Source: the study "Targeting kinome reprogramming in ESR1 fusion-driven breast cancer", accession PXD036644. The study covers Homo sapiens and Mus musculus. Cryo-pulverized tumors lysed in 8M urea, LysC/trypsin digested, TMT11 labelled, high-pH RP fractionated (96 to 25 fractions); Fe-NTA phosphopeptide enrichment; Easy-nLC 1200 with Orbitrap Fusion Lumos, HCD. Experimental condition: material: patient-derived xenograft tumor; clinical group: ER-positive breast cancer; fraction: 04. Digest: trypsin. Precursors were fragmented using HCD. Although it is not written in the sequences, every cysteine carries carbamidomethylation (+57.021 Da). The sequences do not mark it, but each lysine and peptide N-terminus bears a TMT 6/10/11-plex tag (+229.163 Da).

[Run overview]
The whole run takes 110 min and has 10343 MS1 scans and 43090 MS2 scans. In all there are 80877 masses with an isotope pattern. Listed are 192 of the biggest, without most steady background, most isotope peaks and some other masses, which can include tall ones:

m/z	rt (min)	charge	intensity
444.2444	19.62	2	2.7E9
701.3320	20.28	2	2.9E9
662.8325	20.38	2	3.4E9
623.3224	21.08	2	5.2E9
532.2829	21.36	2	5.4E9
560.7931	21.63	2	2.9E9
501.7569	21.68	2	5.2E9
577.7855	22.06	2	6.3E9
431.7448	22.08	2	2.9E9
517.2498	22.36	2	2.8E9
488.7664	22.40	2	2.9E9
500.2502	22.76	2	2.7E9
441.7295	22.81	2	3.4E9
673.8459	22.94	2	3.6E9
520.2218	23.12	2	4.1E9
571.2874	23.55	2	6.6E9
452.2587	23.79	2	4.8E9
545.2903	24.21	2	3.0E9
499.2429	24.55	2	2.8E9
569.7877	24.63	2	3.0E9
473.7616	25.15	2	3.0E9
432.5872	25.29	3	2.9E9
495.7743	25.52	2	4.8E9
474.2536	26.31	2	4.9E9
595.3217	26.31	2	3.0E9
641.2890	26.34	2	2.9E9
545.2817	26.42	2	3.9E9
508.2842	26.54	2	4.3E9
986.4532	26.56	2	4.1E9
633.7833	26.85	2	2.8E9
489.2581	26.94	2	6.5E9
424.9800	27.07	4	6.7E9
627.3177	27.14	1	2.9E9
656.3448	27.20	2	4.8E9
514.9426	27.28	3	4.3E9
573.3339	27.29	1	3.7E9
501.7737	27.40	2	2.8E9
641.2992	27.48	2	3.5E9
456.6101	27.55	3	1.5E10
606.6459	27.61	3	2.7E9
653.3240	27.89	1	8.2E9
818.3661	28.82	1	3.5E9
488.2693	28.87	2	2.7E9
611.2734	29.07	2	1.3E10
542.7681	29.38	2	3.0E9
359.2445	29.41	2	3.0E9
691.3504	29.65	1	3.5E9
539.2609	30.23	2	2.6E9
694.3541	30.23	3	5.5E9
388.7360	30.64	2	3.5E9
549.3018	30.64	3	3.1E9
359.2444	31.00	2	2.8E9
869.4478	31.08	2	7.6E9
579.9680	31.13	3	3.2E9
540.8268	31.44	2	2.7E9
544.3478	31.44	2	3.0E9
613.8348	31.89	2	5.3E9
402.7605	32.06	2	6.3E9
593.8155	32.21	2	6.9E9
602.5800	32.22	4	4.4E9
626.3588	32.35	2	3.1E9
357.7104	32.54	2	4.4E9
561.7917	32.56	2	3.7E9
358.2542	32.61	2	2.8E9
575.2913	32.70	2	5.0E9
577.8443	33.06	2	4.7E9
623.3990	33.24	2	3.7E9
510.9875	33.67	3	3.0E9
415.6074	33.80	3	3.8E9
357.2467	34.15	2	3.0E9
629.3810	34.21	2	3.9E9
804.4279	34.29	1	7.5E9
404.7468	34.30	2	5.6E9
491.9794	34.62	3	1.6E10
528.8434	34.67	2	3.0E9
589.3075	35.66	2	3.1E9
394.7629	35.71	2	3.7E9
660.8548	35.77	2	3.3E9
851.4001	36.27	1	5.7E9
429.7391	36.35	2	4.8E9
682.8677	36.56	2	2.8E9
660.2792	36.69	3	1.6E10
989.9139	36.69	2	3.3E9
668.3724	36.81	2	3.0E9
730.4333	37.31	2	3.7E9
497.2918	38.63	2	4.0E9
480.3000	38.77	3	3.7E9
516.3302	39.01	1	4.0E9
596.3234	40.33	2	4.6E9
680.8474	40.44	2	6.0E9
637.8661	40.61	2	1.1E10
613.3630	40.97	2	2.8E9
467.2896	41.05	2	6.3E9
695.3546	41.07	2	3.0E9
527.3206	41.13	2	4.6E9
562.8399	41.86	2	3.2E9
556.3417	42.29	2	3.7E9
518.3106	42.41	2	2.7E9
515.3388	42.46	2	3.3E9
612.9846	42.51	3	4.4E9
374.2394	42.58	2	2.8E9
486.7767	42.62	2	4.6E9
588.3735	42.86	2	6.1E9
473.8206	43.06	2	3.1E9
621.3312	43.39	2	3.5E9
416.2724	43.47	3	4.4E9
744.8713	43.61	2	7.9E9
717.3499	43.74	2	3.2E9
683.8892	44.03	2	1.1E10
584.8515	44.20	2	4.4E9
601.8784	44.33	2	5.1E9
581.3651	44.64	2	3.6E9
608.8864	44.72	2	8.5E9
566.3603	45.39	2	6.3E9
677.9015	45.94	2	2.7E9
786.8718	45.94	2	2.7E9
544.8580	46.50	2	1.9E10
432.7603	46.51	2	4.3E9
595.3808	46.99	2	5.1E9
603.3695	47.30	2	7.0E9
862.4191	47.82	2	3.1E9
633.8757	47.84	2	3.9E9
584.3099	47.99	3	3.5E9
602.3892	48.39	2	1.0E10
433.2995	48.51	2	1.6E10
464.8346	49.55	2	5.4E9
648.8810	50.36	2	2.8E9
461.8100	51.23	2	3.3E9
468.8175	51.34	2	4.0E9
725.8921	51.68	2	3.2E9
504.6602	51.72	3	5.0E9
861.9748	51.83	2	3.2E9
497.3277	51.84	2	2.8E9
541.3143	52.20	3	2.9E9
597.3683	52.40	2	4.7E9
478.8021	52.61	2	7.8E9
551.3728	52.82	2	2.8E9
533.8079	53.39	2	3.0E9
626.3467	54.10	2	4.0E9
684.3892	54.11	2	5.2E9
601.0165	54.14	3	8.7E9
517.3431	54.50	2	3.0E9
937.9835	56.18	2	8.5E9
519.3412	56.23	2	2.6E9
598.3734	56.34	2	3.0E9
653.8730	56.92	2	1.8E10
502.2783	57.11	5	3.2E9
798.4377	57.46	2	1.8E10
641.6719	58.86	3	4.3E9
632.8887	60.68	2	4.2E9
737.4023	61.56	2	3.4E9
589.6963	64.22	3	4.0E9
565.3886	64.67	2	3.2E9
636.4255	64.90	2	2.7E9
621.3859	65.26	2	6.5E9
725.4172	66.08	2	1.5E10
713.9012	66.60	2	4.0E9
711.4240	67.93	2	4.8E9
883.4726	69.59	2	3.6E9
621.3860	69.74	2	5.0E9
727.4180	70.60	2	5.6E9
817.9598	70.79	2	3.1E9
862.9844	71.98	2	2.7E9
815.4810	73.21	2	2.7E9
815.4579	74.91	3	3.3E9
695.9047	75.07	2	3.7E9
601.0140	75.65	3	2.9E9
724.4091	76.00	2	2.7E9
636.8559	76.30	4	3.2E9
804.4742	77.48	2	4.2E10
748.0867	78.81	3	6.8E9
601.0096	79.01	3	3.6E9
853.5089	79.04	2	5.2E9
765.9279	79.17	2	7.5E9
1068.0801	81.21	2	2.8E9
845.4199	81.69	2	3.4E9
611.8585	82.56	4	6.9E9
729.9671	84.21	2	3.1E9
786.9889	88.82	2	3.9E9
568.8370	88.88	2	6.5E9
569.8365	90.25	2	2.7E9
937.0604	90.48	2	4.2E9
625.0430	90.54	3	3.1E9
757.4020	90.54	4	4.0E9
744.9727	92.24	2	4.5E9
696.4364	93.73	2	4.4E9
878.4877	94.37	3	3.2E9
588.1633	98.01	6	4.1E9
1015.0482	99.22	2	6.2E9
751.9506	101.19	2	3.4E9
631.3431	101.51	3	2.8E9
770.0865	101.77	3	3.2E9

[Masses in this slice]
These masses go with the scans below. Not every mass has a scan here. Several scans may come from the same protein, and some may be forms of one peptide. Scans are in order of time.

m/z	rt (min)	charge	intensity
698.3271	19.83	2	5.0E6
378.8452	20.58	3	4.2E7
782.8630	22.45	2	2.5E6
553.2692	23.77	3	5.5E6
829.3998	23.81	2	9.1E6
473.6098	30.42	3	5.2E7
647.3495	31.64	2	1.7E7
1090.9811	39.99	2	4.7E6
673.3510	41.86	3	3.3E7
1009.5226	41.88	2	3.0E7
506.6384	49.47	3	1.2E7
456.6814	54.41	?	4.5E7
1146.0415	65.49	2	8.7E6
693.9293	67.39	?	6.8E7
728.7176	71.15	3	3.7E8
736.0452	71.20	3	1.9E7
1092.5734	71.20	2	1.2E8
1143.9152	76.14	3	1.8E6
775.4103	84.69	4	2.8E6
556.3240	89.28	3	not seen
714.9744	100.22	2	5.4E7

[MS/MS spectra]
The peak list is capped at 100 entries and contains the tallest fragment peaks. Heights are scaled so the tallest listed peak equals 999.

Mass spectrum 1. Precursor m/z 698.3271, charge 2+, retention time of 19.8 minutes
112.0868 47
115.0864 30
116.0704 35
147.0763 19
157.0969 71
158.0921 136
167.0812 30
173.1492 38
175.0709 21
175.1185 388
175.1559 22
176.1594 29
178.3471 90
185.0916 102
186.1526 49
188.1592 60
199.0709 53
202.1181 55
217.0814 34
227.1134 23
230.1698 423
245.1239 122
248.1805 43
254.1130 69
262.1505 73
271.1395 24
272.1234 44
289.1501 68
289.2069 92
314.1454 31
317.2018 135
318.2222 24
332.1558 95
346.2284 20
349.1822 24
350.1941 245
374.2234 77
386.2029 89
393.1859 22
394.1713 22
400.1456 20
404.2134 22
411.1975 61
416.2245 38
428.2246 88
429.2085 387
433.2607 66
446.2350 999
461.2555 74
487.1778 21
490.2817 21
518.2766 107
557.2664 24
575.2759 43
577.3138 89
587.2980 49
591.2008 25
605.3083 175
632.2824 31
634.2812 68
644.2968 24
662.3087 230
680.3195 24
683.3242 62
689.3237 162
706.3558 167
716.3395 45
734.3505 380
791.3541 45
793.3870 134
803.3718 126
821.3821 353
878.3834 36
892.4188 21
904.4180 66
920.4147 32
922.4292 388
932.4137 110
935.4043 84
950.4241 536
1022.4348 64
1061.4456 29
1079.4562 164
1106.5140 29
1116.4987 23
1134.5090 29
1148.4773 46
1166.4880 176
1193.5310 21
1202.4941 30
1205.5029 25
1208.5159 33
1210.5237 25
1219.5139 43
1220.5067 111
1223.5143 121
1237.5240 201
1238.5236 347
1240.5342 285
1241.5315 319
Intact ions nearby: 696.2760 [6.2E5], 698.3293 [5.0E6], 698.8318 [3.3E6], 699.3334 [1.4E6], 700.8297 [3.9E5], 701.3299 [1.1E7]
Fragment assignments: y1 +R at 175.12, y2 +S at 262.15, y3 +S at 349.18, y4 +P at 446.24, y5 +E at 575.28, y6 +S at 662.31, y7 +E at 791.35, y8 +S at 878.38, y9 +G at 935.40, y10 +S at 1022.43, y11 +G at 1079.46, b1 +S at 317.20, b2 +G at 374.22, b3 +S at 461.26, b4 +G at 518.28, b5 +S at 605.31, b6 +E at 734.35, b7 +S at 821.38, b8 +E at 950.42, b10 +PS at 1134.51, y1-NH3 at 158.09, y2-NH3 at 245.12, y3-NH3 at 332.16, y4-H2O at 428.22, y4-NH3 at 429.21, y5-H2O at 557.27, y6-H2O at 644.30, y11-H2O at 1061.45, b5-H2O at 587.30, b6-H2O at 716.34, b7-H2O at 803.37, b8-H2O at 932.41, b10-H2O at 1116.50, a1 at 289.21, a2 at 346.23, a3 at 433.26, a4 at 490.28, a5 at 577.31, a6 at 706.36, a7 at 793.39, a8 at 922.43, a10 at 1106.51, p-H2O^2 at 689.32, SS-CO internal at 147.08, PS-CO internal at 157.10, PS-H2O internal at 167.08, SS internal at 175.07, PS internal at 185.09, SE-H2O internal at 199.07, SE internal at 217.08, PSS-H2O internal at 254.11, PSS internal at 272.12, imm(R-NH3) at 112.09, intact tag at 230.17
Peptide: SGSGSESEPSSR
Assignment confidence: 99%
Protein: Segment polarity protein dishevelled homolog DVL-2 (DVL2, O14641, Homo sapiens)

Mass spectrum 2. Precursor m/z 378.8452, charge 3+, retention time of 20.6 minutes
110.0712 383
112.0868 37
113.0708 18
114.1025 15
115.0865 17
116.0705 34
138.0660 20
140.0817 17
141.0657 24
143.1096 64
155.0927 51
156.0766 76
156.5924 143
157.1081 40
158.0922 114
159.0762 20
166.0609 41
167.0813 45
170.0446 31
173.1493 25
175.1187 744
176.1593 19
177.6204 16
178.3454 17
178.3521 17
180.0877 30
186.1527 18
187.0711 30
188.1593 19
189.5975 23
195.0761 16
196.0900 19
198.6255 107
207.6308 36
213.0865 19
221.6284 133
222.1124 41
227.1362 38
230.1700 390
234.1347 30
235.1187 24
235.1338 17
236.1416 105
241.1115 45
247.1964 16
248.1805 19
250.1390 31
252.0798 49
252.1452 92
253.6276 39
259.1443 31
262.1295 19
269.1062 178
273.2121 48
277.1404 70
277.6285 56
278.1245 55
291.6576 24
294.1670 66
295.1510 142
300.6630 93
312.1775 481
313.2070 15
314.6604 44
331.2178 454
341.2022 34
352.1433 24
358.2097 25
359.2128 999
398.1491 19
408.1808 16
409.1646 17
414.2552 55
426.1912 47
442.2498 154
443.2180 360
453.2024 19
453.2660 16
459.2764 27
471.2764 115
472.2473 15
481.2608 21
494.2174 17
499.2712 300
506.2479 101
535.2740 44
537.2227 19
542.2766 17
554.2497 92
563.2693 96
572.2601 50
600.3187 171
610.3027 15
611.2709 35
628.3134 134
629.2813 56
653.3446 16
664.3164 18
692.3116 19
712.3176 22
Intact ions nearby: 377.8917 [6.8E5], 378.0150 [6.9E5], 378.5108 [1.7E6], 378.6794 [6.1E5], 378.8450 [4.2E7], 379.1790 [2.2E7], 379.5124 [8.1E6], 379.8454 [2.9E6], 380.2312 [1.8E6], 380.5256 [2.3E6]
Fragment assignments: y1 +R at 175.12, y2 +H at 312.18, y2^2 at 156.59, y3 +M at 443.22, y3^2 at 222.11, y4 +E at 572.26, y5 +G at 629.28, b1 +E at 359.21, b2 +M[+15.9949] at 506.25, b3 +G at 563.27, b4 +E at 692.31, y1-H2O at 157.11, y1-NH3 at 158.09, y2-H2O at 294.17, y2-NH3 at 295.15, y3-NH3 at 426.19, y4-H2O at 554.25, y4-H2O^2 at 277.63, y5-H2O at 611.27, y6-CH4SO at 712.32, b2-CH4SO at 442.25, b3-CH4SO at 499.27, b4-CH4SO at 628.31, a1 at 331.22, a3 at 535.27, a4 at 664.32, GE-CO internal at 159.08, GE internal at 187.07, MH-CO internal at 241.11, MH internal at 269.11, EMH internal at 398.15, imm(H) at 110.07, imm(R-NH3) at 112.09, intact tag at 230.17
Peptide: EM[+15.9949]GEMHR
Assignment confidence: 99%
Protein: Epithelial cell adhesion molecule (EPCAM, P16422, Homo sapiens)

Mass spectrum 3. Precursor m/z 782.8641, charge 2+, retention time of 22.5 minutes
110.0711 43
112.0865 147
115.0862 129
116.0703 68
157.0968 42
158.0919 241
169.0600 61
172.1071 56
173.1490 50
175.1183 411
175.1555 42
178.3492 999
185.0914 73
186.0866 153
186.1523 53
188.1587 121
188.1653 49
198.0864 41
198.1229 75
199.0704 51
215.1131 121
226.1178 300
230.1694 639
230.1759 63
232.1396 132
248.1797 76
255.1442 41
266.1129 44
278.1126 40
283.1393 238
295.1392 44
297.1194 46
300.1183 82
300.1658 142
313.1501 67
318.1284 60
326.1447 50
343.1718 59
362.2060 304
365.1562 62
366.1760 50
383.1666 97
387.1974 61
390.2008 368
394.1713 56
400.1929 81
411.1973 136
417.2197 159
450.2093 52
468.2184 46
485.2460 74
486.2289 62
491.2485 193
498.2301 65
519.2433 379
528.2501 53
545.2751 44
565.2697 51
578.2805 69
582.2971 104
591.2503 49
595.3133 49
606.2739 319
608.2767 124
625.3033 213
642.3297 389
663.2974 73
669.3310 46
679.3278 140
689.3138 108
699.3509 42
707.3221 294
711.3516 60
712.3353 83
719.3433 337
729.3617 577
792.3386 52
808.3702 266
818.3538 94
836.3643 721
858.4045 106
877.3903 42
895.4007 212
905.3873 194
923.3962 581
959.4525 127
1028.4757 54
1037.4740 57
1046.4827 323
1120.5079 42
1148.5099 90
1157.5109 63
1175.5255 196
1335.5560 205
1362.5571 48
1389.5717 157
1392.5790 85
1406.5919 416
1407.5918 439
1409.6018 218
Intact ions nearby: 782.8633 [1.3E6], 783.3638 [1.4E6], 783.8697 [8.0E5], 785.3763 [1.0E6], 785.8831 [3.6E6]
Fragment assignments: y1 +R at 175.12, y2 +G at 232.14, y4 +GQ at 417.22, y5 +Q at 545.28, y6 +P at 642.33, y7 +S at 729.36, y8 +E at 858.40, y9 +T at 959.45, y10 +S at 1046.48, y11 +E at 1175.53, b1 +C at 390.20, b2 +E at 519.24, b3 +S at 606.27, b4 +T at 707.32, b5 +E at 836.36, b6 +S at 923.40, b8 +PQ at 1148.51, y1-NH3 at 158.09, y2-NH3 at 215.11, y3-NH3 at 343.17, y4-NH3 at 400.19, y5-NH3 at 528.25, y6-NH3 at 625.30, y7-H2O at 711.35, y7-NH3 at 712.34, y10-H2O at 1028.48, y11-H2O at 1157.51, b4-H2O at 689.31, b5-H2O at 818.35, b6-H2O at 905.39, a1 at 362.21, a2 at 491.25, a3 at 578.28, a4 at 679.33, a5 at 808.37, a6 at 895.40, a8 at 1120.51, SP-CO internal at 157.10, SP internal at 185.09, QG internal at 186.09, PQ-CO internal at 198.12, PQ internal at 226.12, PQG internal at 283.14, SPQ-H2O internal at 295.14, EST-H2O internal at 300.12, SPQ internal at 313.15, EST internal at 318.13, PQGQ internal at 411.20, PQGQG internal at 468.22, imm(R-NH3) at 112.09, intact tag at 230.17
Peptide: CESTESPQGQGR
Assignment confidence: 99%
Protein: Rho GTPase-activating protein 24 (Arhgap24, Q8C4V1, Mus musculus)

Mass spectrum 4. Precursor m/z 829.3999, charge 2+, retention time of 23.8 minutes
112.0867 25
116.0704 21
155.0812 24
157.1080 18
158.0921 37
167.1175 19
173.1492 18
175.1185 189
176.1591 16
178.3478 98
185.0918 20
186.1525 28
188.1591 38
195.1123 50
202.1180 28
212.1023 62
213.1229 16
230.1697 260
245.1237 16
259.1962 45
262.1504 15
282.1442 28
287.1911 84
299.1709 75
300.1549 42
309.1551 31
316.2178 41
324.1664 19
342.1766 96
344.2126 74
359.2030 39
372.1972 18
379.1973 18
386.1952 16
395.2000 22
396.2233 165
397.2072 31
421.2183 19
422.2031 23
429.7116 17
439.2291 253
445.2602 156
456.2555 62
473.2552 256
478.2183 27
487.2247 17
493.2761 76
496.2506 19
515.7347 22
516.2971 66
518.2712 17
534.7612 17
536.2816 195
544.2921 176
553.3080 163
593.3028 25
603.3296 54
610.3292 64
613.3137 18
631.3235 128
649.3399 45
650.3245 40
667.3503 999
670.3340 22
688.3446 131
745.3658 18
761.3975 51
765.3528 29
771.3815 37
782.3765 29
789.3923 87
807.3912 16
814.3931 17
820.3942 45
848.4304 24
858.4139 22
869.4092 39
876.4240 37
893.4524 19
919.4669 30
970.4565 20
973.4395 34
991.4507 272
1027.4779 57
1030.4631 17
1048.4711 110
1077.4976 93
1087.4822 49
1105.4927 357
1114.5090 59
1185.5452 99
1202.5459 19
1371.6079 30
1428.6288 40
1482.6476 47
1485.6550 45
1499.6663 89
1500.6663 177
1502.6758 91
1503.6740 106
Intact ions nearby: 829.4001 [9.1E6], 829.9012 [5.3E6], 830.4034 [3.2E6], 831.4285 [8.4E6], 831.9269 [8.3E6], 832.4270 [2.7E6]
Fragment assignments: y1 +R at 175.12, y2 +S at 262.15, y3 +P at 359.20, y4 +P at 456.26, y5 +P at 553.31, y6 +G at 610.33, y7 +G at 667.35, y8 +D at 782.38, y9 +S at 869.41, y10 +T at 970.46, y11 +G at 1027.48, y12 +S at 1114.51, y13 +A at 1185.55, y15 +GE at 1371.61, b1 +G at 287.19, b2 +G at 344.21, b3 +E at 473.26, b4 +A at 544.29, b5 +S at 631.32, b6 +G at 688.34, b7 +T at 789.39, b8 +S at 876.42, b9 +D at 991.45, b10 +G at 1048.47, b11 +G at 1105.49, b12 +P at 1202.55, y1-H2O at 157.11, y1-NH3 at 158.09, y2-NH3 at 245.12, y3-NH3 at 342.18, y4-NH3 at 439.23, y5-NH3 at 536.28, y6-NH3 at 593.30, y7-H2O at 649.34, y7-NH3 at 650.32, y8-NH3 at 765.35, b5-H2O at 613.31, b6-H2O at 670.33, b7-H2O at 771.38, b8-H2O at 858.41, b9-H2O at 973.44, b10-H2O at 1030.46, b11-H2O at 1087.48, a1 at 259.20, a2 at 316.22, a3 at 445.26, a4 at 516.30, a5 at 603.33, a7 at 761.40, a8 at 848.43, a11 at 1077.50, p-H2O^2 at 820.39, GP internal at 155.08, PP-CO internal at 167.12, PS internal at 185.09, PP internal at 195.11, GGP internal at 212.10, PPS internal at 282.14, GGPP internal at 309.16, PPPS internal at 379.20, imm(R-NH3) at 112.09, intact tag at 230.17
Peptide: GGEASGTSDGGPPPSR
Assignment confidence: 99%
Protein: Segment polarity protein dishevelled homolog DVL-2 (DVL2, O14641, Homo sapiens)

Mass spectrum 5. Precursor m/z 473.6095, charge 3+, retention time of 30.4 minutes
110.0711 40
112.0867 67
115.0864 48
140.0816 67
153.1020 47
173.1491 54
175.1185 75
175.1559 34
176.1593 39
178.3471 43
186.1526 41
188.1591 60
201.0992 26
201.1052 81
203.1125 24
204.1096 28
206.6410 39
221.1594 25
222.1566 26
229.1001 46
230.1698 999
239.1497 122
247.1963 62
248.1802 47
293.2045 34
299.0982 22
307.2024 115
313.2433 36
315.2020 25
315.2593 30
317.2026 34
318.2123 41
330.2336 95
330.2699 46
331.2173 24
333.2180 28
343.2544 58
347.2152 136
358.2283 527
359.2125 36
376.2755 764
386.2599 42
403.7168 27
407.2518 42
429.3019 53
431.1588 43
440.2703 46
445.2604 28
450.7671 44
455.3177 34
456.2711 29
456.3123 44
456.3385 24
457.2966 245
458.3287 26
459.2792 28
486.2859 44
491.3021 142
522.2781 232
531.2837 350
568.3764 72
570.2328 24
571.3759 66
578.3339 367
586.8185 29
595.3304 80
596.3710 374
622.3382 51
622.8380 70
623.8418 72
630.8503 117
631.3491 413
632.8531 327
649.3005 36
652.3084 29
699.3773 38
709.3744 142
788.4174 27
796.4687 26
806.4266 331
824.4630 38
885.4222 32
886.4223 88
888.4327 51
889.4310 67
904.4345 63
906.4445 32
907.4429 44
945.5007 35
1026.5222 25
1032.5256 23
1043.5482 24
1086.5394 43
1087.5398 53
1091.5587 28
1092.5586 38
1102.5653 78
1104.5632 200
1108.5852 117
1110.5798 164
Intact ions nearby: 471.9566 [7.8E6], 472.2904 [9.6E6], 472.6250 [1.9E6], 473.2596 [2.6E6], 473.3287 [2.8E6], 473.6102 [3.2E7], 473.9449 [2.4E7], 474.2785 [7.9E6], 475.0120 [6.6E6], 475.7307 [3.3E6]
Fragment assignments: y1 +K at 376.28, y2 +D at 491.30, y3 +S at 578.33, y4 +M at 709.37, y5 +P at 806.43, y5^2 at 403.72, b1 +Q at 358.23, b2 +V at 457.30, b3^2 +R at 307.20, b7 at 1043.55, b7^2 at 522.28, y5-H2O at 788.42, y6-NH3 at 945.50, b2-NH3 at 440.27, b3-NH3 at 596.37, b4-NH3^2 at 347.22, b5-NH3 at 824.46, b7-NH3 at 1026.52, a1 at 330.23, a2 at 429.30, PMSD internal at 431.16, imm(R-NH3) at 112.09, intact tag at 230.17
Peptide: QVRPMSDK
Assignment confidence: 99%
Protein: Kinesin-like protein KIF21A (KIF21A, Q7Z4S6, Homo sapiens)

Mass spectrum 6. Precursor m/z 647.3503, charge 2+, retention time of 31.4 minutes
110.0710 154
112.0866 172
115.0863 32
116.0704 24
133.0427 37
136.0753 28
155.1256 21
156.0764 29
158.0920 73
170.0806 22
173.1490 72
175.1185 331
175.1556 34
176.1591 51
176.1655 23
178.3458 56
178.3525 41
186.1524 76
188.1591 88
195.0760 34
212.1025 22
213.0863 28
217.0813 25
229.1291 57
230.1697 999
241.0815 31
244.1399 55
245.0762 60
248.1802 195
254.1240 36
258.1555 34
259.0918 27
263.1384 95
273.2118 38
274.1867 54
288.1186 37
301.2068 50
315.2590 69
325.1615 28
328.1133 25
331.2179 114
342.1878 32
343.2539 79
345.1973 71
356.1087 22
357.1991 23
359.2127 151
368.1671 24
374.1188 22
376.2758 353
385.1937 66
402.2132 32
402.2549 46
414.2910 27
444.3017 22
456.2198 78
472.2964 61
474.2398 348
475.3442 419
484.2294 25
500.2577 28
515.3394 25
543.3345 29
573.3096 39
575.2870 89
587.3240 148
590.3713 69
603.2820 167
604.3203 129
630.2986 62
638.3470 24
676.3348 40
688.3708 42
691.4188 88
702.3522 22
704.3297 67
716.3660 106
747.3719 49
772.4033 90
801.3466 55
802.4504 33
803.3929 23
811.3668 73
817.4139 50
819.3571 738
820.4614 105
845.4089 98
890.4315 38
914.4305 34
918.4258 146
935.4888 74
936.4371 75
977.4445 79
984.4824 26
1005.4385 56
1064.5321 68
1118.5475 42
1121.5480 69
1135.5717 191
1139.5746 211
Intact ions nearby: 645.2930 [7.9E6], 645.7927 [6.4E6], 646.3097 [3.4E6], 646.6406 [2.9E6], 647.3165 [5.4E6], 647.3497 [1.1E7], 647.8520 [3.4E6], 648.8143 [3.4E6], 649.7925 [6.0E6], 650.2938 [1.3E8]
Fragment assignments: y1 +K at 376.28, y2 +V at 475.34, y3 +D at 590.37, y4 +T at 691.42, y5 +E at 820.46, y6 +D at 935.49, b1 +E at 359.21, b2 +D at 474.24, b3 +E at 603.28, b4 +T at 704.33, b5 +D at 819.36, b6 +V at 918.43, y5-H2O at 802.45, b5-H2O at 801.35, a1 at 331.22, a3 at 575.29, a4 at 676.33, a6 at 890.43, p-H2O^2 at 638.35, intact tag at 230.17
Peptide: EDETDVK
Assignment confidence: 99%
Protein: Serine/threonine-protein kinase ATR (ATR, Q13535, Homo sapiens)

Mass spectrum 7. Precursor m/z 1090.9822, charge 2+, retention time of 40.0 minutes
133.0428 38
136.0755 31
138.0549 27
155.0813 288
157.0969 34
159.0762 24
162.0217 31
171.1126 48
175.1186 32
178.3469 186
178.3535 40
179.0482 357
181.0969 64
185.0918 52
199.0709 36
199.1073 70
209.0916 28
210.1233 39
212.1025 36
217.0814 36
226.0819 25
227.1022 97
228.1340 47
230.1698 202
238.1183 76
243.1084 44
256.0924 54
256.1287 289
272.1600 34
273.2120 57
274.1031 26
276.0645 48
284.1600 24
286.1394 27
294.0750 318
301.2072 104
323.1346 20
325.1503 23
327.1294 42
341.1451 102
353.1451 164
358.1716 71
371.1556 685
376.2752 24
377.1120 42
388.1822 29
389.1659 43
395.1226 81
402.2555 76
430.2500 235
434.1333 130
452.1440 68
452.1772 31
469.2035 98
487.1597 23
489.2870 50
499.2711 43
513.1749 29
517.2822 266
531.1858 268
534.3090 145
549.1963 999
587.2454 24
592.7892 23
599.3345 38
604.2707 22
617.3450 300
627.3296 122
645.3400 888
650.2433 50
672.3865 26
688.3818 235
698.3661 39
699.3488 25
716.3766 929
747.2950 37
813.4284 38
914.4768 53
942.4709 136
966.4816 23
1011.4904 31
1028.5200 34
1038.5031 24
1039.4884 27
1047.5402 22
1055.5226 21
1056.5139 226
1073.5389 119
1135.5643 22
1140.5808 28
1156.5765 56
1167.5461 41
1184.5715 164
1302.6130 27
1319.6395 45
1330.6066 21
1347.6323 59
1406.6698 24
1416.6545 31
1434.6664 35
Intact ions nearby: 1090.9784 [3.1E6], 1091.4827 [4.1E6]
Fragment assignments: y1 +C at 179.05, y2 +D at 294.08, y3 +T at 395.12, y4 +G at 452.14, y5 +P at 549.20, y6 +T at 650.24, y7 +P at 747.30, b1 +A at 301.21, b2 +E at 430.25, b3 +S at 517.28, b4 +Q at 645.34, b5 +A at 716.38, b6 +P at 813.43, b7 +E at 942.47, b8 +N at 1056.51, b9 +Q at 1184.57, b10 +Y at 1347.63, b11 +S at 1434.67, y2-H2O at 276.06, y3-H2O at 377.11, y4-H2O at 434.13, y5-H2O at 531.19, b3-H2O at 499.27, b4-H2O at 627.33, b5-H2O at 698.37, b5-NH3 at 699.35, b8-H2O at 1038.50, b8-NH3 at 1039.49, b9-NH3 at 1167.55, b10-NH3 at 1330.61, b11-H2O at 1416.65, a1 at 273.21, a2 at 402.26, a3 at 489.29, a4 at 617.35, a5 at 688.38, a7 at 914.48, a8 at 1028.52, a9 at 1156.58, a10 at 1319.64, a11 at 1406.67, PG internal at 155.08, SP-CO internal at 157.10, GT internal at 159.08, PT-CO internal at 171.11, PT-H2O internal at 181.10, SP internal at 185.09, ES-H2O internal at 199.07, PT internal at 199.11, PE-H2O internal at 209.09, ES internal at 217.08, PE internal at 227.10, TPG-H2O internal at 238.12, NQ internal at 243.11, GTD-H2O internal at 256.09, TPG internal at 256.13, GTD internal at 274.10, SPT internal at 286.14, PEN-H2O internal at 323.13, PEN internal at 341.15, PGTD internal at 371.16, PENQ internal at 469.20, imm(C(cam)) at 133.04, imm(Y) at 136.08, intact tag at 230.17
Peptide: AESQAPENQYSPTPGTDC
Assignment confidence: 99%
Protein: Complement component C1q receptor (Cd93, O89103, Mus musculus)

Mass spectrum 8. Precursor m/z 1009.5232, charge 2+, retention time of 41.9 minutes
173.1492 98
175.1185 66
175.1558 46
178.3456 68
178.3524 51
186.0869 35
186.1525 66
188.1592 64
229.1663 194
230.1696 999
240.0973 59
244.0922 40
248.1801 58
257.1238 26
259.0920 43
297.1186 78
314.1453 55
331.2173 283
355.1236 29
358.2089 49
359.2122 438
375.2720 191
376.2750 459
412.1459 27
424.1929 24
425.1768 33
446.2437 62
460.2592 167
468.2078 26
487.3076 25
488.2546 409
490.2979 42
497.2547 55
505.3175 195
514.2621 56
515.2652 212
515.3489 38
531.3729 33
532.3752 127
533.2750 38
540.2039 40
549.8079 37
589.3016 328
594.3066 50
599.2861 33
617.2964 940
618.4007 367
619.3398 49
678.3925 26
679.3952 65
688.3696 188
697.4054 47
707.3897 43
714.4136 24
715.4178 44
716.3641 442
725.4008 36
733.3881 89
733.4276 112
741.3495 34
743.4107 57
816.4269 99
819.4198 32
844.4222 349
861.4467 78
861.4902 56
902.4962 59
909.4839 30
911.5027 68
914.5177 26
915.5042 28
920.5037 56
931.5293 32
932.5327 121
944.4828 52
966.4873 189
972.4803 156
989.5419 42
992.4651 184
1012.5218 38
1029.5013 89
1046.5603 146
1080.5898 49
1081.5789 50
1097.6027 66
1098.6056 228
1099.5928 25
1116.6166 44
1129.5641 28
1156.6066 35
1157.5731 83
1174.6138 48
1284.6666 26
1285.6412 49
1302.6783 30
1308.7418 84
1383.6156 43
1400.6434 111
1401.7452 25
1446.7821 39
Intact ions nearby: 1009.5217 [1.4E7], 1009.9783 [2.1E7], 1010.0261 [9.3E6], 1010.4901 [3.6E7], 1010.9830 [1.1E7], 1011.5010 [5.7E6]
Fragment assignments: y1 +K at 376.28, y2 +E at 505.32, y3 +L at 618.40, y4 +D at 733.43, y5 +Q at 861.49, y6 +Q at 989.54, y7 +G at 1046.56, y8 +Q at 1174.61, y9 +Q at 1302.68, y10 +V at 1401.75, b1 +E at 359.21, b2 +E at 488.25, b3 +E at 617.30, b4 +V at 716.36, b5 +Q at 844.42, b6 +Q at 972.48, b7 +G at 1029.50, b10 +QQD at 1400.64, y2-H2O at 487.31, y4-H2O at 715.42, y8-H2O at 1156.61, y9-H2O at 1284.67, b3-H2O at 599.29, b10-NH3 at 1383.62, a1 at 331.22, a2 at 460.26, a3 at 589.30, a4 at 688.37, a5 at 816.43, a6 at 944.48, QG internal at 186.09, QD internal at 244.09, QQ internal at 257.12, EE internal at 259.09, QQG internal at 314.15, intact tag at 230.17
Peptide: EEEVQQGQQDLEK
Assignment confidence: 99%
Protein: A-kinase anchor protein 13 (AKAP13, Q12802, Homo sapiens)

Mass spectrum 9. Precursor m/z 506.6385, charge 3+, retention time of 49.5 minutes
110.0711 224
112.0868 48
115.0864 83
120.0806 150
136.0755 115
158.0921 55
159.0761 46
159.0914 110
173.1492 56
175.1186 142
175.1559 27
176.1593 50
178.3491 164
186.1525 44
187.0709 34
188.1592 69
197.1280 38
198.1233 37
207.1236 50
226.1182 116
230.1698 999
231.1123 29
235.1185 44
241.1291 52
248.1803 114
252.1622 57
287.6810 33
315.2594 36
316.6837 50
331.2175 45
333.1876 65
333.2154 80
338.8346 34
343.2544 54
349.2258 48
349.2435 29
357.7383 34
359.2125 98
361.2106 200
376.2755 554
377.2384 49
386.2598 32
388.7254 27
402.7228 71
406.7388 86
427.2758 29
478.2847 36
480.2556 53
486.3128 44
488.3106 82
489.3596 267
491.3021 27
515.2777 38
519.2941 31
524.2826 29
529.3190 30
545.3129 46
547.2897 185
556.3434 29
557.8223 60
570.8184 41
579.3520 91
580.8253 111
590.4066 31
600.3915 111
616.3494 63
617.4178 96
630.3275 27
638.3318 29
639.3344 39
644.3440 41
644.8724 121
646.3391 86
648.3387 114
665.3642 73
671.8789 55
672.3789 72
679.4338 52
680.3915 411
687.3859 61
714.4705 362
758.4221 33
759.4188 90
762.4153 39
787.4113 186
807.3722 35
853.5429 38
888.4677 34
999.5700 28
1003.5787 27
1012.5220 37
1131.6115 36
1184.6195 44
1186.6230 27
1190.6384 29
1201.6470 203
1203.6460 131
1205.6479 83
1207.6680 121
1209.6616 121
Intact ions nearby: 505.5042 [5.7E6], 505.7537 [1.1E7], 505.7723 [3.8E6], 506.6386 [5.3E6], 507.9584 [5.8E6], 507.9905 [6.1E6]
Fragment assignments: y1 +K at 376.28, y2 +I at 489.36, y3 +Q at 617.42, y4 +P at 714.47, y4^2 at 357.74, y6^2 +TR at 486.31, y7^2 +W at 579.35, b1 +M at 361.21, b2 +W at 547.29, b3 +T at 648.34, b4^2 +R at 402.72, b6^2 +PQ at 515.28, y3-NH3 at 600.39, y4-NH3^2 at 349.23, y5-NH3 at 853.54, y5-NH3^2 at 427.28, b3-H2O at 630.33, b4-NH3 at 787.41, b6-NH3 at 1012.52, a1 at 333.22, a2 at 519.29, imm(R-NH3) at 112.09, imm(W) at 159.09, intact tag at 230.17
Peptide: MWTRPQIK
Assignment confidence: 99%
Protein: Golgi resident protein GCP60 (ACBD3, Q9H3P7, Homo sapiens)

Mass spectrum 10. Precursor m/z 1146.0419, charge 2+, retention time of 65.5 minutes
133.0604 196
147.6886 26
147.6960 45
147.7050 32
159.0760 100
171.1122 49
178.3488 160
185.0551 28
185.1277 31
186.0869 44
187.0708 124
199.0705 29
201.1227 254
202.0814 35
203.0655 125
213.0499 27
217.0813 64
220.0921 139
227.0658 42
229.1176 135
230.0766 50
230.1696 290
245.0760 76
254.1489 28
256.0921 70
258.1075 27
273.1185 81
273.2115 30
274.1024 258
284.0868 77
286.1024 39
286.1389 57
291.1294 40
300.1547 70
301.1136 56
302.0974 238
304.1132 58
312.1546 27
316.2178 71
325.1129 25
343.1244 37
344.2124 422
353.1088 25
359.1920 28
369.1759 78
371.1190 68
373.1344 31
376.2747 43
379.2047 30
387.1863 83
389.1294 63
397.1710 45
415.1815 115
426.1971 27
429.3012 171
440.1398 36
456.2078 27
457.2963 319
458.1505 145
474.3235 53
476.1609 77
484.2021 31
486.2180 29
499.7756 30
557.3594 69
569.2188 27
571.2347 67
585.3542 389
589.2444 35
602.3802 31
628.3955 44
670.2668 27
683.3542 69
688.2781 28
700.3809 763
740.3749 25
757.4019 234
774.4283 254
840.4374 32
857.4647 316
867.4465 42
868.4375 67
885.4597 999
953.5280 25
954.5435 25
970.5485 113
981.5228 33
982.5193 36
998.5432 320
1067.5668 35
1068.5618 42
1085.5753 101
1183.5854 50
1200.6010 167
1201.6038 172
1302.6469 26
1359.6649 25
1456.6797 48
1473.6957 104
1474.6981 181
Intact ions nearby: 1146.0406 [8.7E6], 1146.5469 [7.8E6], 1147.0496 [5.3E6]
Fragment assignments: y1 +N at 133.06, y2 +S at 220.09, y3 +A at 291.13, b1 +N at 344.21, b2 +L at 457.30, b3 +Q at 585.35, b4 +D at 700.38, b5 +G at 757.40, b6 +Q at 885.46, b7 +I at 998.54, b8 +S at 1085.58, b9 +D at 1200.60, b12 +TGD at 1473.70, y2-H2O at 202.08, y2-NH3 at 203.07, y3-H2O at 273.12, y3-NH3 at 274.10, y4-NH3 at 387.19, y7-NH3 at 688.28, b4-NH3 at 683.35, b5-NH3 at 740.37, b6-H2O at 867.45, b6-NH3 at 868.44, b7-NH3 at 981.52, b8-H2O at 1067.57, b9-NH3 at 1183.59, b12-NH3 at 1456.68, a1 at 316.22, a2 at 429.30, a3 at 557.36, a6 at 857.46, a7 at 970.55, TG internal at 159.08, LG internal at 171.11, IA internal at 185.13, GQ internal at 186.09, GE internal at 187.07, DT-H2O internal at 199.07, IS internal at 201.12, DT internal at 217.08, ED-H2O internal at 227.07, DL internal at 229.12, ED internal at 245.08, GED-H2O internal at 284.09, SDT-H2O internal at 286.10, GDL internal at 286.14, LGE internal at 300.15, QDG internal at 301.11, GED internal at 302.10, SDT internal at 304.11, DTGD internal at 389.13, DLGE internal at 415.18, intact tag at 230.17, b7-NH3 13C at 982.52, b8-H2O 13C at 1068.56, b9 13C at 1201.60, b12 13C at 1474.70
Peptide: NLQDGQISDTGDLGEDIASN
Assignment confidence: 60%
Also possible: NLQDGQLSDTGDLGEDIASN, probability 40%
Mass alone cannot separate the I and L versions.
Protein: Kinesin-like protein KIF21A (KIF21A, Q7Z4S6, Homo sapiens)

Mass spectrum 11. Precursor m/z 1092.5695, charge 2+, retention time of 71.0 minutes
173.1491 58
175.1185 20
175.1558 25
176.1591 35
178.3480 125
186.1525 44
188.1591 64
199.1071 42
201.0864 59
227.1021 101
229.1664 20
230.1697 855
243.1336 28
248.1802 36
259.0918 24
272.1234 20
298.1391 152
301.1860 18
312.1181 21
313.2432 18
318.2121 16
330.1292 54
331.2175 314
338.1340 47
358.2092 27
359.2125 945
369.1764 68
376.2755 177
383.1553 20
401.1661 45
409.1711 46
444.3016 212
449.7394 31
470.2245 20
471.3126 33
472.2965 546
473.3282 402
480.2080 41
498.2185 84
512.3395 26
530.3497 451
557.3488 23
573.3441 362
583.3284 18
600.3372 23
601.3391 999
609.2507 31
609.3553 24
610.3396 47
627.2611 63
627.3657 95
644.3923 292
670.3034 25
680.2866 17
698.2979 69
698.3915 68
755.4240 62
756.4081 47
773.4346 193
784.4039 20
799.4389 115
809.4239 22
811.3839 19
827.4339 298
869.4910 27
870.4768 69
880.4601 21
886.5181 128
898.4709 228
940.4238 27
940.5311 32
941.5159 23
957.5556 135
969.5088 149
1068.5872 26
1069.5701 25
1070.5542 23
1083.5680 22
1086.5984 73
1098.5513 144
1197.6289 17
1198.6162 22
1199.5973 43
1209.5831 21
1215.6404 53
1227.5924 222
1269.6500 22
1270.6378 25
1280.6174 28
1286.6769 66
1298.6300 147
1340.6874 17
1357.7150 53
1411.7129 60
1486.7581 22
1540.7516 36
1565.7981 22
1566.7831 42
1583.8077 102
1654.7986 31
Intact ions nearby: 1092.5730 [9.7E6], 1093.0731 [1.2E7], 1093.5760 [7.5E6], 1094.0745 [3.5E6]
Fragment assignments: y1 +K at 376.28, y2 +P at 473.33, y3 +G at 530.35, y4 +N at 644.39, y5 +E at 773.43, y6 +L at 886.52, y7 +A at 957.56, y8 +E at 1086.60, y9 +E at 1215.64, y10 +A at 1286.68, y11 +A at 1357.72, y12 +E at 1486.76, y13 +P at 1583.81, b1 +E at 359.21, b2 +L at 472.30, b3 +E at 601.34, b4 +P at 698.39, b5 +E at 827.43, b6 +A at 898.47, b7 +A at 969.51, b8 +E at 1098.55, b9 +E at 1227.59, b10 +A at 1298.63, b11 +L at 1411.71, b12 +E at 1540.75, b13 +N at 1654.80, y3-H2O at 512.34, y4-NH3 at 627.37, y5-H2O at 755.42, y5-NH3 at 756.41, y6-NH3 at 869.49, y7-NH3 at 940.53, y8-H2O at 1068.59, y8-NH3 at 1069.57, y9-H2O at 1197.63, y9-NH3 at 1198.62, y10-NH3 at 1269.65, y11-NH3 at 1340.69, y13-H2O at 1565.80, y13-NH3 at 1566.78, b3-H2O at 583.33, b5-H2O at 809.42, b6-H2O at 880.46, b9-H2O at 1209.58, b10-H2O at 1280.62, a1 at 331.22, a2 at 444.30, a3 at 573.34, a5 at 799.44, a6 at 870.48, a7 at 941.52, a8 at 1070.55, a9 at 1199.60, a10 at 1270.64, p-H2O^2 at 1083.57, EP-CO internal at 199.11, EA internal at 201.09, EP internal at 227.10, LE internal at 243.13, EE internal at 259.09, EAA internal at 272.12, PEA internal at 298.14, AEE-H2O internal at 312.12, AEE internal at 330.13, PEAA internal at 369.18, EAAE internal at 401.17, PEAAE internal at 498.22, PEAAEE internal at 627.26, intact tag at 230.17
Peptide: ELEPEAAEEALENGPK
Assignment confidence: 99%
Protein: Golgi resident protein GCP60 (ACBD3, Q9H3P7, Homo sapiens)

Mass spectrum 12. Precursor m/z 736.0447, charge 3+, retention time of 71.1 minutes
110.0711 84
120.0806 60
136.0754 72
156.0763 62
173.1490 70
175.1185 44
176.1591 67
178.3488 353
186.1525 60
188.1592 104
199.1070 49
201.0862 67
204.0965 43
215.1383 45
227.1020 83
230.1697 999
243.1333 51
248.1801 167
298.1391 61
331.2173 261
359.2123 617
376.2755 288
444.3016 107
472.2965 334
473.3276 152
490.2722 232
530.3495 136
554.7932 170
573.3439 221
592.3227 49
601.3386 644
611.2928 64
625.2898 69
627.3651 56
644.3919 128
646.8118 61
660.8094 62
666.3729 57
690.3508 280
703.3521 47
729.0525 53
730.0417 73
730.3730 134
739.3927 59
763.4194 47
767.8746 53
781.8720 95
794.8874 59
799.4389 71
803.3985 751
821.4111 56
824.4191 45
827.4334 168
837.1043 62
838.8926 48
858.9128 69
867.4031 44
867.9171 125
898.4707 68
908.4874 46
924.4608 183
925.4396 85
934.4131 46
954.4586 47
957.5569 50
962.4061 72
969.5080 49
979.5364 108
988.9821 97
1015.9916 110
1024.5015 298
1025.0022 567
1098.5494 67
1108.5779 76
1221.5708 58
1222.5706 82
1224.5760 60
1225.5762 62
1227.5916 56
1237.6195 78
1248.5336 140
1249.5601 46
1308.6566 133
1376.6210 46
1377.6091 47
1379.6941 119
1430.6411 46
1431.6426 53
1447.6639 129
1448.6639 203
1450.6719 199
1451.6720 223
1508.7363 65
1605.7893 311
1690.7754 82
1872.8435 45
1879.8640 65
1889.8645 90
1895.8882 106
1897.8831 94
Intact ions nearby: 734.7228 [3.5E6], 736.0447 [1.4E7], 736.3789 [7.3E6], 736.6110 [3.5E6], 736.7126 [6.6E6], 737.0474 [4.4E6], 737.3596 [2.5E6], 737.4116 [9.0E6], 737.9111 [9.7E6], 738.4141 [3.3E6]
Fragment assignments: none made
Peptide: not identified

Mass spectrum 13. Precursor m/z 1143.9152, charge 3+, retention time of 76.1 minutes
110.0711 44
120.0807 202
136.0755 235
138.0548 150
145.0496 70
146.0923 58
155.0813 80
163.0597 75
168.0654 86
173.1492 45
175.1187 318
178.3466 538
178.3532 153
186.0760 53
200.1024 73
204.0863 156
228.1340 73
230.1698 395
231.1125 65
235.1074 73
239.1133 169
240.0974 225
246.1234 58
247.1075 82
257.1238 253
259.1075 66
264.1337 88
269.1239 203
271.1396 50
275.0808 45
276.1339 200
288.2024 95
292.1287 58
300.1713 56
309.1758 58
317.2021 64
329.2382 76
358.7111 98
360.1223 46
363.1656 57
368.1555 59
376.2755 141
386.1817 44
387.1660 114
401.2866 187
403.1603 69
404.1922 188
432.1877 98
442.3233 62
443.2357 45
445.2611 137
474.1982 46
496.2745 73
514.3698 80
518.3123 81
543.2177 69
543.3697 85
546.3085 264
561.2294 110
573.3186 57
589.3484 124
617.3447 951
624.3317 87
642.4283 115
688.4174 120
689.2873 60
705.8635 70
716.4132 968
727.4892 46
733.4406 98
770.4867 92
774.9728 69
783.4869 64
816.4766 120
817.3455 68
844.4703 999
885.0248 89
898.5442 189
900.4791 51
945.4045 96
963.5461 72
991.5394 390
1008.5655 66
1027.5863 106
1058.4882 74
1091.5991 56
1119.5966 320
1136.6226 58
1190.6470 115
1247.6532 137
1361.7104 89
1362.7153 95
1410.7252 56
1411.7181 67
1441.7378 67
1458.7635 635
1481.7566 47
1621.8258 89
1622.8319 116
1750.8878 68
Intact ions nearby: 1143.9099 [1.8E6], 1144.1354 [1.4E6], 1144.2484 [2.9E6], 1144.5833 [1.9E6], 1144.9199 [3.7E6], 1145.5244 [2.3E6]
Fragment assignments: y1 +R at 175.12, y2 +I at 288.20, y3 +L at 401.29, y4 +I at 514.37, y5 +Q at 642.43, y6 +Q at 770.49, y7 +Q at 898.54, y8 +E at 1027.59, y9 +Y at 1190.65, y11 +GN at 1361.71, y12 +P at 1458.76, y13 +Y at 1621.83, b1 +S at 317.20, b2 +Q at 445.26, b3 +T at 546.31, b4 +A at 617.34, b5 +V at 716.41, b6 +Q at 844.47, b7 +F at 991.54, b8 +Q at 1119.60, b9 +Q at 1247.65, b10 +Y at 1410.73, b11 +A at 1481.76, y12-NH3 at 1441.74, a3 at 518.31, a4 at 589.35, a5 at 688.42, a6 at 816.48, a7 at 963.55, a8 at 1091.60, PG internal at 155.08, AQ internal at 200.10, VQ internal at 228.13, YA internal at 235.11, QQ internal at 257.12, QY-CO internal at 264.13, PGN internal at 269.12, AAQ internal at 271.14, QF internal at 276.13, QY internal at 292.13, QYA internal at 363.17, QFQ internal at 404.19, YPGN internal at 432.19, PGNYE internal at 561.23, PGNYEQ internal at 689.29, imm(F) at 120.08, imm(Y) at 136.08, intact tag at 230.17, y11 13C at 1362.72, b10 13C at 1411.72, y13 13C at 1622.83
Peptide: SQTAVQFQQYAAQQYPGNYEQQQILIR
Assignment confidence: 99%
Protein: Golgi resident protein GCP60 (ACBD3, Q9H3P7, Homo sapiens)

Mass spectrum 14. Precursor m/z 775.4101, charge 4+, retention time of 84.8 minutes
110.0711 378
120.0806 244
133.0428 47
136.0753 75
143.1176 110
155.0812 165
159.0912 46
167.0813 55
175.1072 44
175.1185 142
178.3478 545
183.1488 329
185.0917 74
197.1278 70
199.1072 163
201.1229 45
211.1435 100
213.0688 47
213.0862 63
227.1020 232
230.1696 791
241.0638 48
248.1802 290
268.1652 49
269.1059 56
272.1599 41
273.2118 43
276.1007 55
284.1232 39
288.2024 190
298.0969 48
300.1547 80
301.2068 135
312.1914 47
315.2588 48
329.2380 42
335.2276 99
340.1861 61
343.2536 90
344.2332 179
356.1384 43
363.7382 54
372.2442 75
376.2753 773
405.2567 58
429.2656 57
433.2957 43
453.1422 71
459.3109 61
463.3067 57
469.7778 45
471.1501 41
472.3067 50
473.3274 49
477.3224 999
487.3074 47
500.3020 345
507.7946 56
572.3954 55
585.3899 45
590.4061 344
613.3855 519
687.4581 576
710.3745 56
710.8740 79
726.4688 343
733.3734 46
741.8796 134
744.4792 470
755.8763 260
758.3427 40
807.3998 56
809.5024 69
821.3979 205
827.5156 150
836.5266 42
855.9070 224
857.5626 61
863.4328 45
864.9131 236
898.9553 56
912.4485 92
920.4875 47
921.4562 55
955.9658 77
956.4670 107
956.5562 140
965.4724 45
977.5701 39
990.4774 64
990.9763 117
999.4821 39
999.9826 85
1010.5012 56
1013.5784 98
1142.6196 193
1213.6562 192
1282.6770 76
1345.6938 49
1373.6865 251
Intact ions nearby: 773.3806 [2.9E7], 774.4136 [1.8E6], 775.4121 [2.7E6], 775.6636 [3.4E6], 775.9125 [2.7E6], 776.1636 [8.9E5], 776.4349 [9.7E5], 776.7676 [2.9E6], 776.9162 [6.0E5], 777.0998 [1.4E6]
Fragment assignments: y1 +K at 376.28, y2 +T at 477.32, y3 +L at 590.41, y4 +P at 687.46, y4^2 at 344.23, y5 +G at 744.48, y6 +L at 857.56, b1 +A at 301.21, b2 +A at 372.24, b3 +G at 429.27, b4 +A at 500.30, b5 +L at 613.39, b6 +L at 726.47, b7 +T at 827.52, b8 +E at 956.56, b9 +G at 1013.58, b10 +E at 1142.62, b11 +A at 1213.66, b12 +C at 1373.69, b13^2 +H at 755.88, b14^2 +M at 821.40, b15^2 +S at 864.91, b16^2 +L at 921.46, y2-H2O at 459.31, y3-H2O at 572.40, y4-H2O^2 at 335.23, y5-H2O^2 at 363.74, b7-H2O at 809.50, b15-H2O^2 at 855.91, b16-H2O^2 at 912.45, b17-H2O^2 at 955.97, b18-H2O^2 at 999.48, a1 at 273.21, a4 at 472.31, a5 at 585.39, a12 at 1345.69, GP internal at 155.08, SP-H2O internal at 167.08, PL-CO internal at 183.15, SP internal at 185.09, PE-CO internal at 199.11, SL internal at 201.12, PL internal at 211.14, PE internal at 227.10, LGP internal at 268.17, HM internal at 269.11, CH internal at 298.10, ELG internal at 300.15, PLT internal at 312.19, PEL internal at 340.19, HMS internal at 356.14, imm(H) at 110.07, imm(C(cam)) at 133.04, intact tag at 230.17, b17-H2O^2 13C at 956.47, b18-H2O^2 13C at 999.98
Peptide: AAGALLTEGEACHMSLSSPELGPLTK
Assignment confidence: 99%
Protein: A-kinase anchor protein 13 (AKAP13, Q12802, Homo sapiens)

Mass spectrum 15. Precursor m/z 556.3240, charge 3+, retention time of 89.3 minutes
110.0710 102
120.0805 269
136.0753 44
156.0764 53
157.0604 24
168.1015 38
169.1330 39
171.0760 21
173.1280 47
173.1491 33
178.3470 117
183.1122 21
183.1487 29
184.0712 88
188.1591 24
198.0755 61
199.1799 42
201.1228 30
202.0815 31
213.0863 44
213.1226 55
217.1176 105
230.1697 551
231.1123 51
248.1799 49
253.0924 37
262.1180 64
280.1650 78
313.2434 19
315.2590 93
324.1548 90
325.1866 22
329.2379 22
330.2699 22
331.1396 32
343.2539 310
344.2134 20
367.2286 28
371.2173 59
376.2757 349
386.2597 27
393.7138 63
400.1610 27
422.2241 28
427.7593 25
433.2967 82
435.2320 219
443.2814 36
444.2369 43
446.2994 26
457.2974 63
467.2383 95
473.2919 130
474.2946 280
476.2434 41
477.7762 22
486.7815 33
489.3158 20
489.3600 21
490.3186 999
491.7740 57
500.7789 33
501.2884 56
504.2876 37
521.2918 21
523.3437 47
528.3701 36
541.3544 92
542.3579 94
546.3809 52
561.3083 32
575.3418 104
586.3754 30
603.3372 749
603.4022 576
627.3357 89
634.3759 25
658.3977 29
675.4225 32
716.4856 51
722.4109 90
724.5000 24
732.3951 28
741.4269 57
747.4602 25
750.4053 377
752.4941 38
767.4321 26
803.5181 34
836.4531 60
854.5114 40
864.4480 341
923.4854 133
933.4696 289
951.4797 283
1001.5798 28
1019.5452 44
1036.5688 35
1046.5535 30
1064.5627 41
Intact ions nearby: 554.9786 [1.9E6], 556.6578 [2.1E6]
Fragment assignments: y1 +K at 376.28, y2 +N at 490.32, y3 +I at 603.40, y4 +L at 716.49, y5 +S at 803.52, b1 +L at 343.25, b2 +M at 474.29, b3 +E at 603.34, b4 +F at 750.41, b5 +N at 864.45, b6 +S at 951.48, b7 +L at 1064.56, y2-NH3 at 473.29, y3-NH3 at 586.38, b4-H2O at 732.40, b6-H2O at 933.47, b7-H2O at 1046.55, a1 at 315.26, a2 at 446.30, a3 at 575.34, a4 at 722.41, a5 at 836.45, a6 at 923.49, a7 at 1036.57, SL-CO internal at 173.13, SL-H2O internal at 183.11, NS-H2O internal at 184.07, SL internal at 201.12, NS internal at 202.08, FN internal at 262.12, imm(F) at 120.08, intact tag at 230.17
Peptide: LMEFNSLINK
Assignment confidence: 99%
Protein: Serine/threonine-protein kinase ATR (ATR, Q13535, Homo sapiens)

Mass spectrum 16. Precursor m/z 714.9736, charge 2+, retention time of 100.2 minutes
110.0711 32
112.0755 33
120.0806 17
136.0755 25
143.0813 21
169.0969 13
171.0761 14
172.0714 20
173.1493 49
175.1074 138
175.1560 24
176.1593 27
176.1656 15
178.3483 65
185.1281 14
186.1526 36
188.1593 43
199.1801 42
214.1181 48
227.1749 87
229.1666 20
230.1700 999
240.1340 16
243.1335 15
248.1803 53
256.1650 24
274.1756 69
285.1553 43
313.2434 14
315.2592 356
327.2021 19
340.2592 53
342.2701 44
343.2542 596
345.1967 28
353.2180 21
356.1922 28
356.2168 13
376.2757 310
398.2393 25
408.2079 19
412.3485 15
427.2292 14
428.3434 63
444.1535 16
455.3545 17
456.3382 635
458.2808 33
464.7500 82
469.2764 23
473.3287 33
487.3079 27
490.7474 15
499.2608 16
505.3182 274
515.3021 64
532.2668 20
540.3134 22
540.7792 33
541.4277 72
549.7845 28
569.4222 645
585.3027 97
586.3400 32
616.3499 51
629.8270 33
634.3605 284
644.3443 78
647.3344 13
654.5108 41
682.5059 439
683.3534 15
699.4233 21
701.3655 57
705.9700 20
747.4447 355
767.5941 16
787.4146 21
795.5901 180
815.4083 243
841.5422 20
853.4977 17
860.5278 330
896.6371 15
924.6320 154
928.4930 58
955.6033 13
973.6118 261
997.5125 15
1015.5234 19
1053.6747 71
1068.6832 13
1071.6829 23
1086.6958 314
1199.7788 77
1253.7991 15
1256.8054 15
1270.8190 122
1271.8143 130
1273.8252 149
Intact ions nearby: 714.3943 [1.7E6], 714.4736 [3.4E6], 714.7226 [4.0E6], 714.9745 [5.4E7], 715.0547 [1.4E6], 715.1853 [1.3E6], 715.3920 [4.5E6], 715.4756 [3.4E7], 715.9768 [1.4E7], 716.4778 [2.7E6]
Fragment assignments: y1 +K at 376.28, y2 +E at 505.32, y3 +E at 634.36, y4 +L at 747.44, y5 +L at 860.53, y6 +L at 973.61, y6^2 at 487.31, y7 +L at 1086.70, b1 +I at 343.25, b2 +L at 456.34, b3 +L at 569.42, b4 +L at 682.51, b5 +L at 795.59, b6 +E at 924.63, b7 +E at 1053.67, y3-H2O at 616.35, y6-H2O at 955.60, y7-H2O at 1068.68, a1 at 315.26, a2 at 428.34, a3 at 541.43, a4 at 654.51, a5 at 767.59, a6 at 896.64, p-H2O^2 at 705.97, LL-CO internal at 199.18, LL internal at 227.17, LE internal at 243.13, LLL internal at 340.26, LLE internal at 356.22, intact tag at 230.17
Peptide: ILLLLEEK
Assignment confidence: 99%
Protein: A-kinase anchor protein 13 (AKAP13, Q12802, Homo sapiens)

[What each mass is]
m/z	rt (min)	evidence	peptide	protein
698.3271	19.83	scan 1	SGSGSESEPSSR	DVL2
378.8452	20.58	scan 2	EM[+15.9949]GEMHR	EPCAM
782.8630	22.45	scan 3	CESTESPQGQGR	Arhgap24
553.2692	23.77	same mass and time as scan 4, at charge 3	GGEASGTSDGGPPPSR	DVL2
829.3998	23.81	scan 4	GGEASGTSDGGPPPSR	DVL2
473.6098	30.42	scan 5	QVRPMSDK	KIF21A
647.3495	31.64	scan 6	EDETDVK	ATR
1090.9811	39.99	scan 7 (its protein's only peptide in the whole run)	AESQAPENQYSPTPGTDC	Cd93 (rests on one peptide)
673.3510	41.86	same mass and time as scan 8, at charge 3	EEEVQQGQQDLEK	AKAP13
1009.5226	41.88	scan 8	EEEVQQGQQDLEK	AKAP13
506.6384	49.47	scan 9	MWTRPQIK	ACBD3
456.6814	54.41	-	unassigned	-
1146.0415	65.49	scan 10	NLQDGQISDTGDLGEDIASN (I or L uncertain)	KIF21A
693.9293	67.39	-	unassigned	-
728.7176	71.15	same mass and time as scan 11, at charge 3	ELEPEAAEEALENGPK	ACBD3
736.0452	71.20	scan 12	unassigned	-
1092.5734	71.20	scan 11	ELEPEAAEEALENGPK	ACBD3
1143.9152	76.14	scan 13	SQTAVQFQQYAAQQYPGNYEQQQILIR	ACBD3
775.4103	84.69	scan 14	AAGALLTEGEACHMSLSSPELGPLTK	AKAP13
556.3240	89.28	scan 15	LMEFNSLINK	ATR
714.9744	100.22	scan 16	ILLLLEEK	AKAP13

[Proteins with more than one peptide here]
- Scans 1 and 4: 2 peptides of Segment polarity protein dishevelled homolog DVL-2 (DVL2, O14641, Homo sapiens). These scans cover residues 616-627 and 634-649 of its 736 residues.
- Scans 5 and 10: 2 peptides of Kinesin-like protein KIF21A (KIF21A, Q7Z4S6, Homo sapiens). These scans cover residues 836-843 and 1655-1674 of its 1674 residues.
- Scans 6 and 15: 2 peptides of Serine/threonine-protein kinase ATR (ATR, Q13535, Homo sapiens). These scans cover residues 797-803 and 2338-2347 of its 2644 residues.
- Scans 8, 14 and 16: 3 peptides of A-kinase anchor protein 13 (AKAP13, Q12802, Homo sapiens). These scans cover residues 1265-1290, 2372-2379 and 2623-2635 of its 2813 residues.
- Scans 9, 11 and 13: 3 peptides of Golgi resident protein GCP60 (ACBD3, Q9H3P7, Homo sapiens). These scans cover residues 252-278, 348-363 and 374-381 of its 528 residues.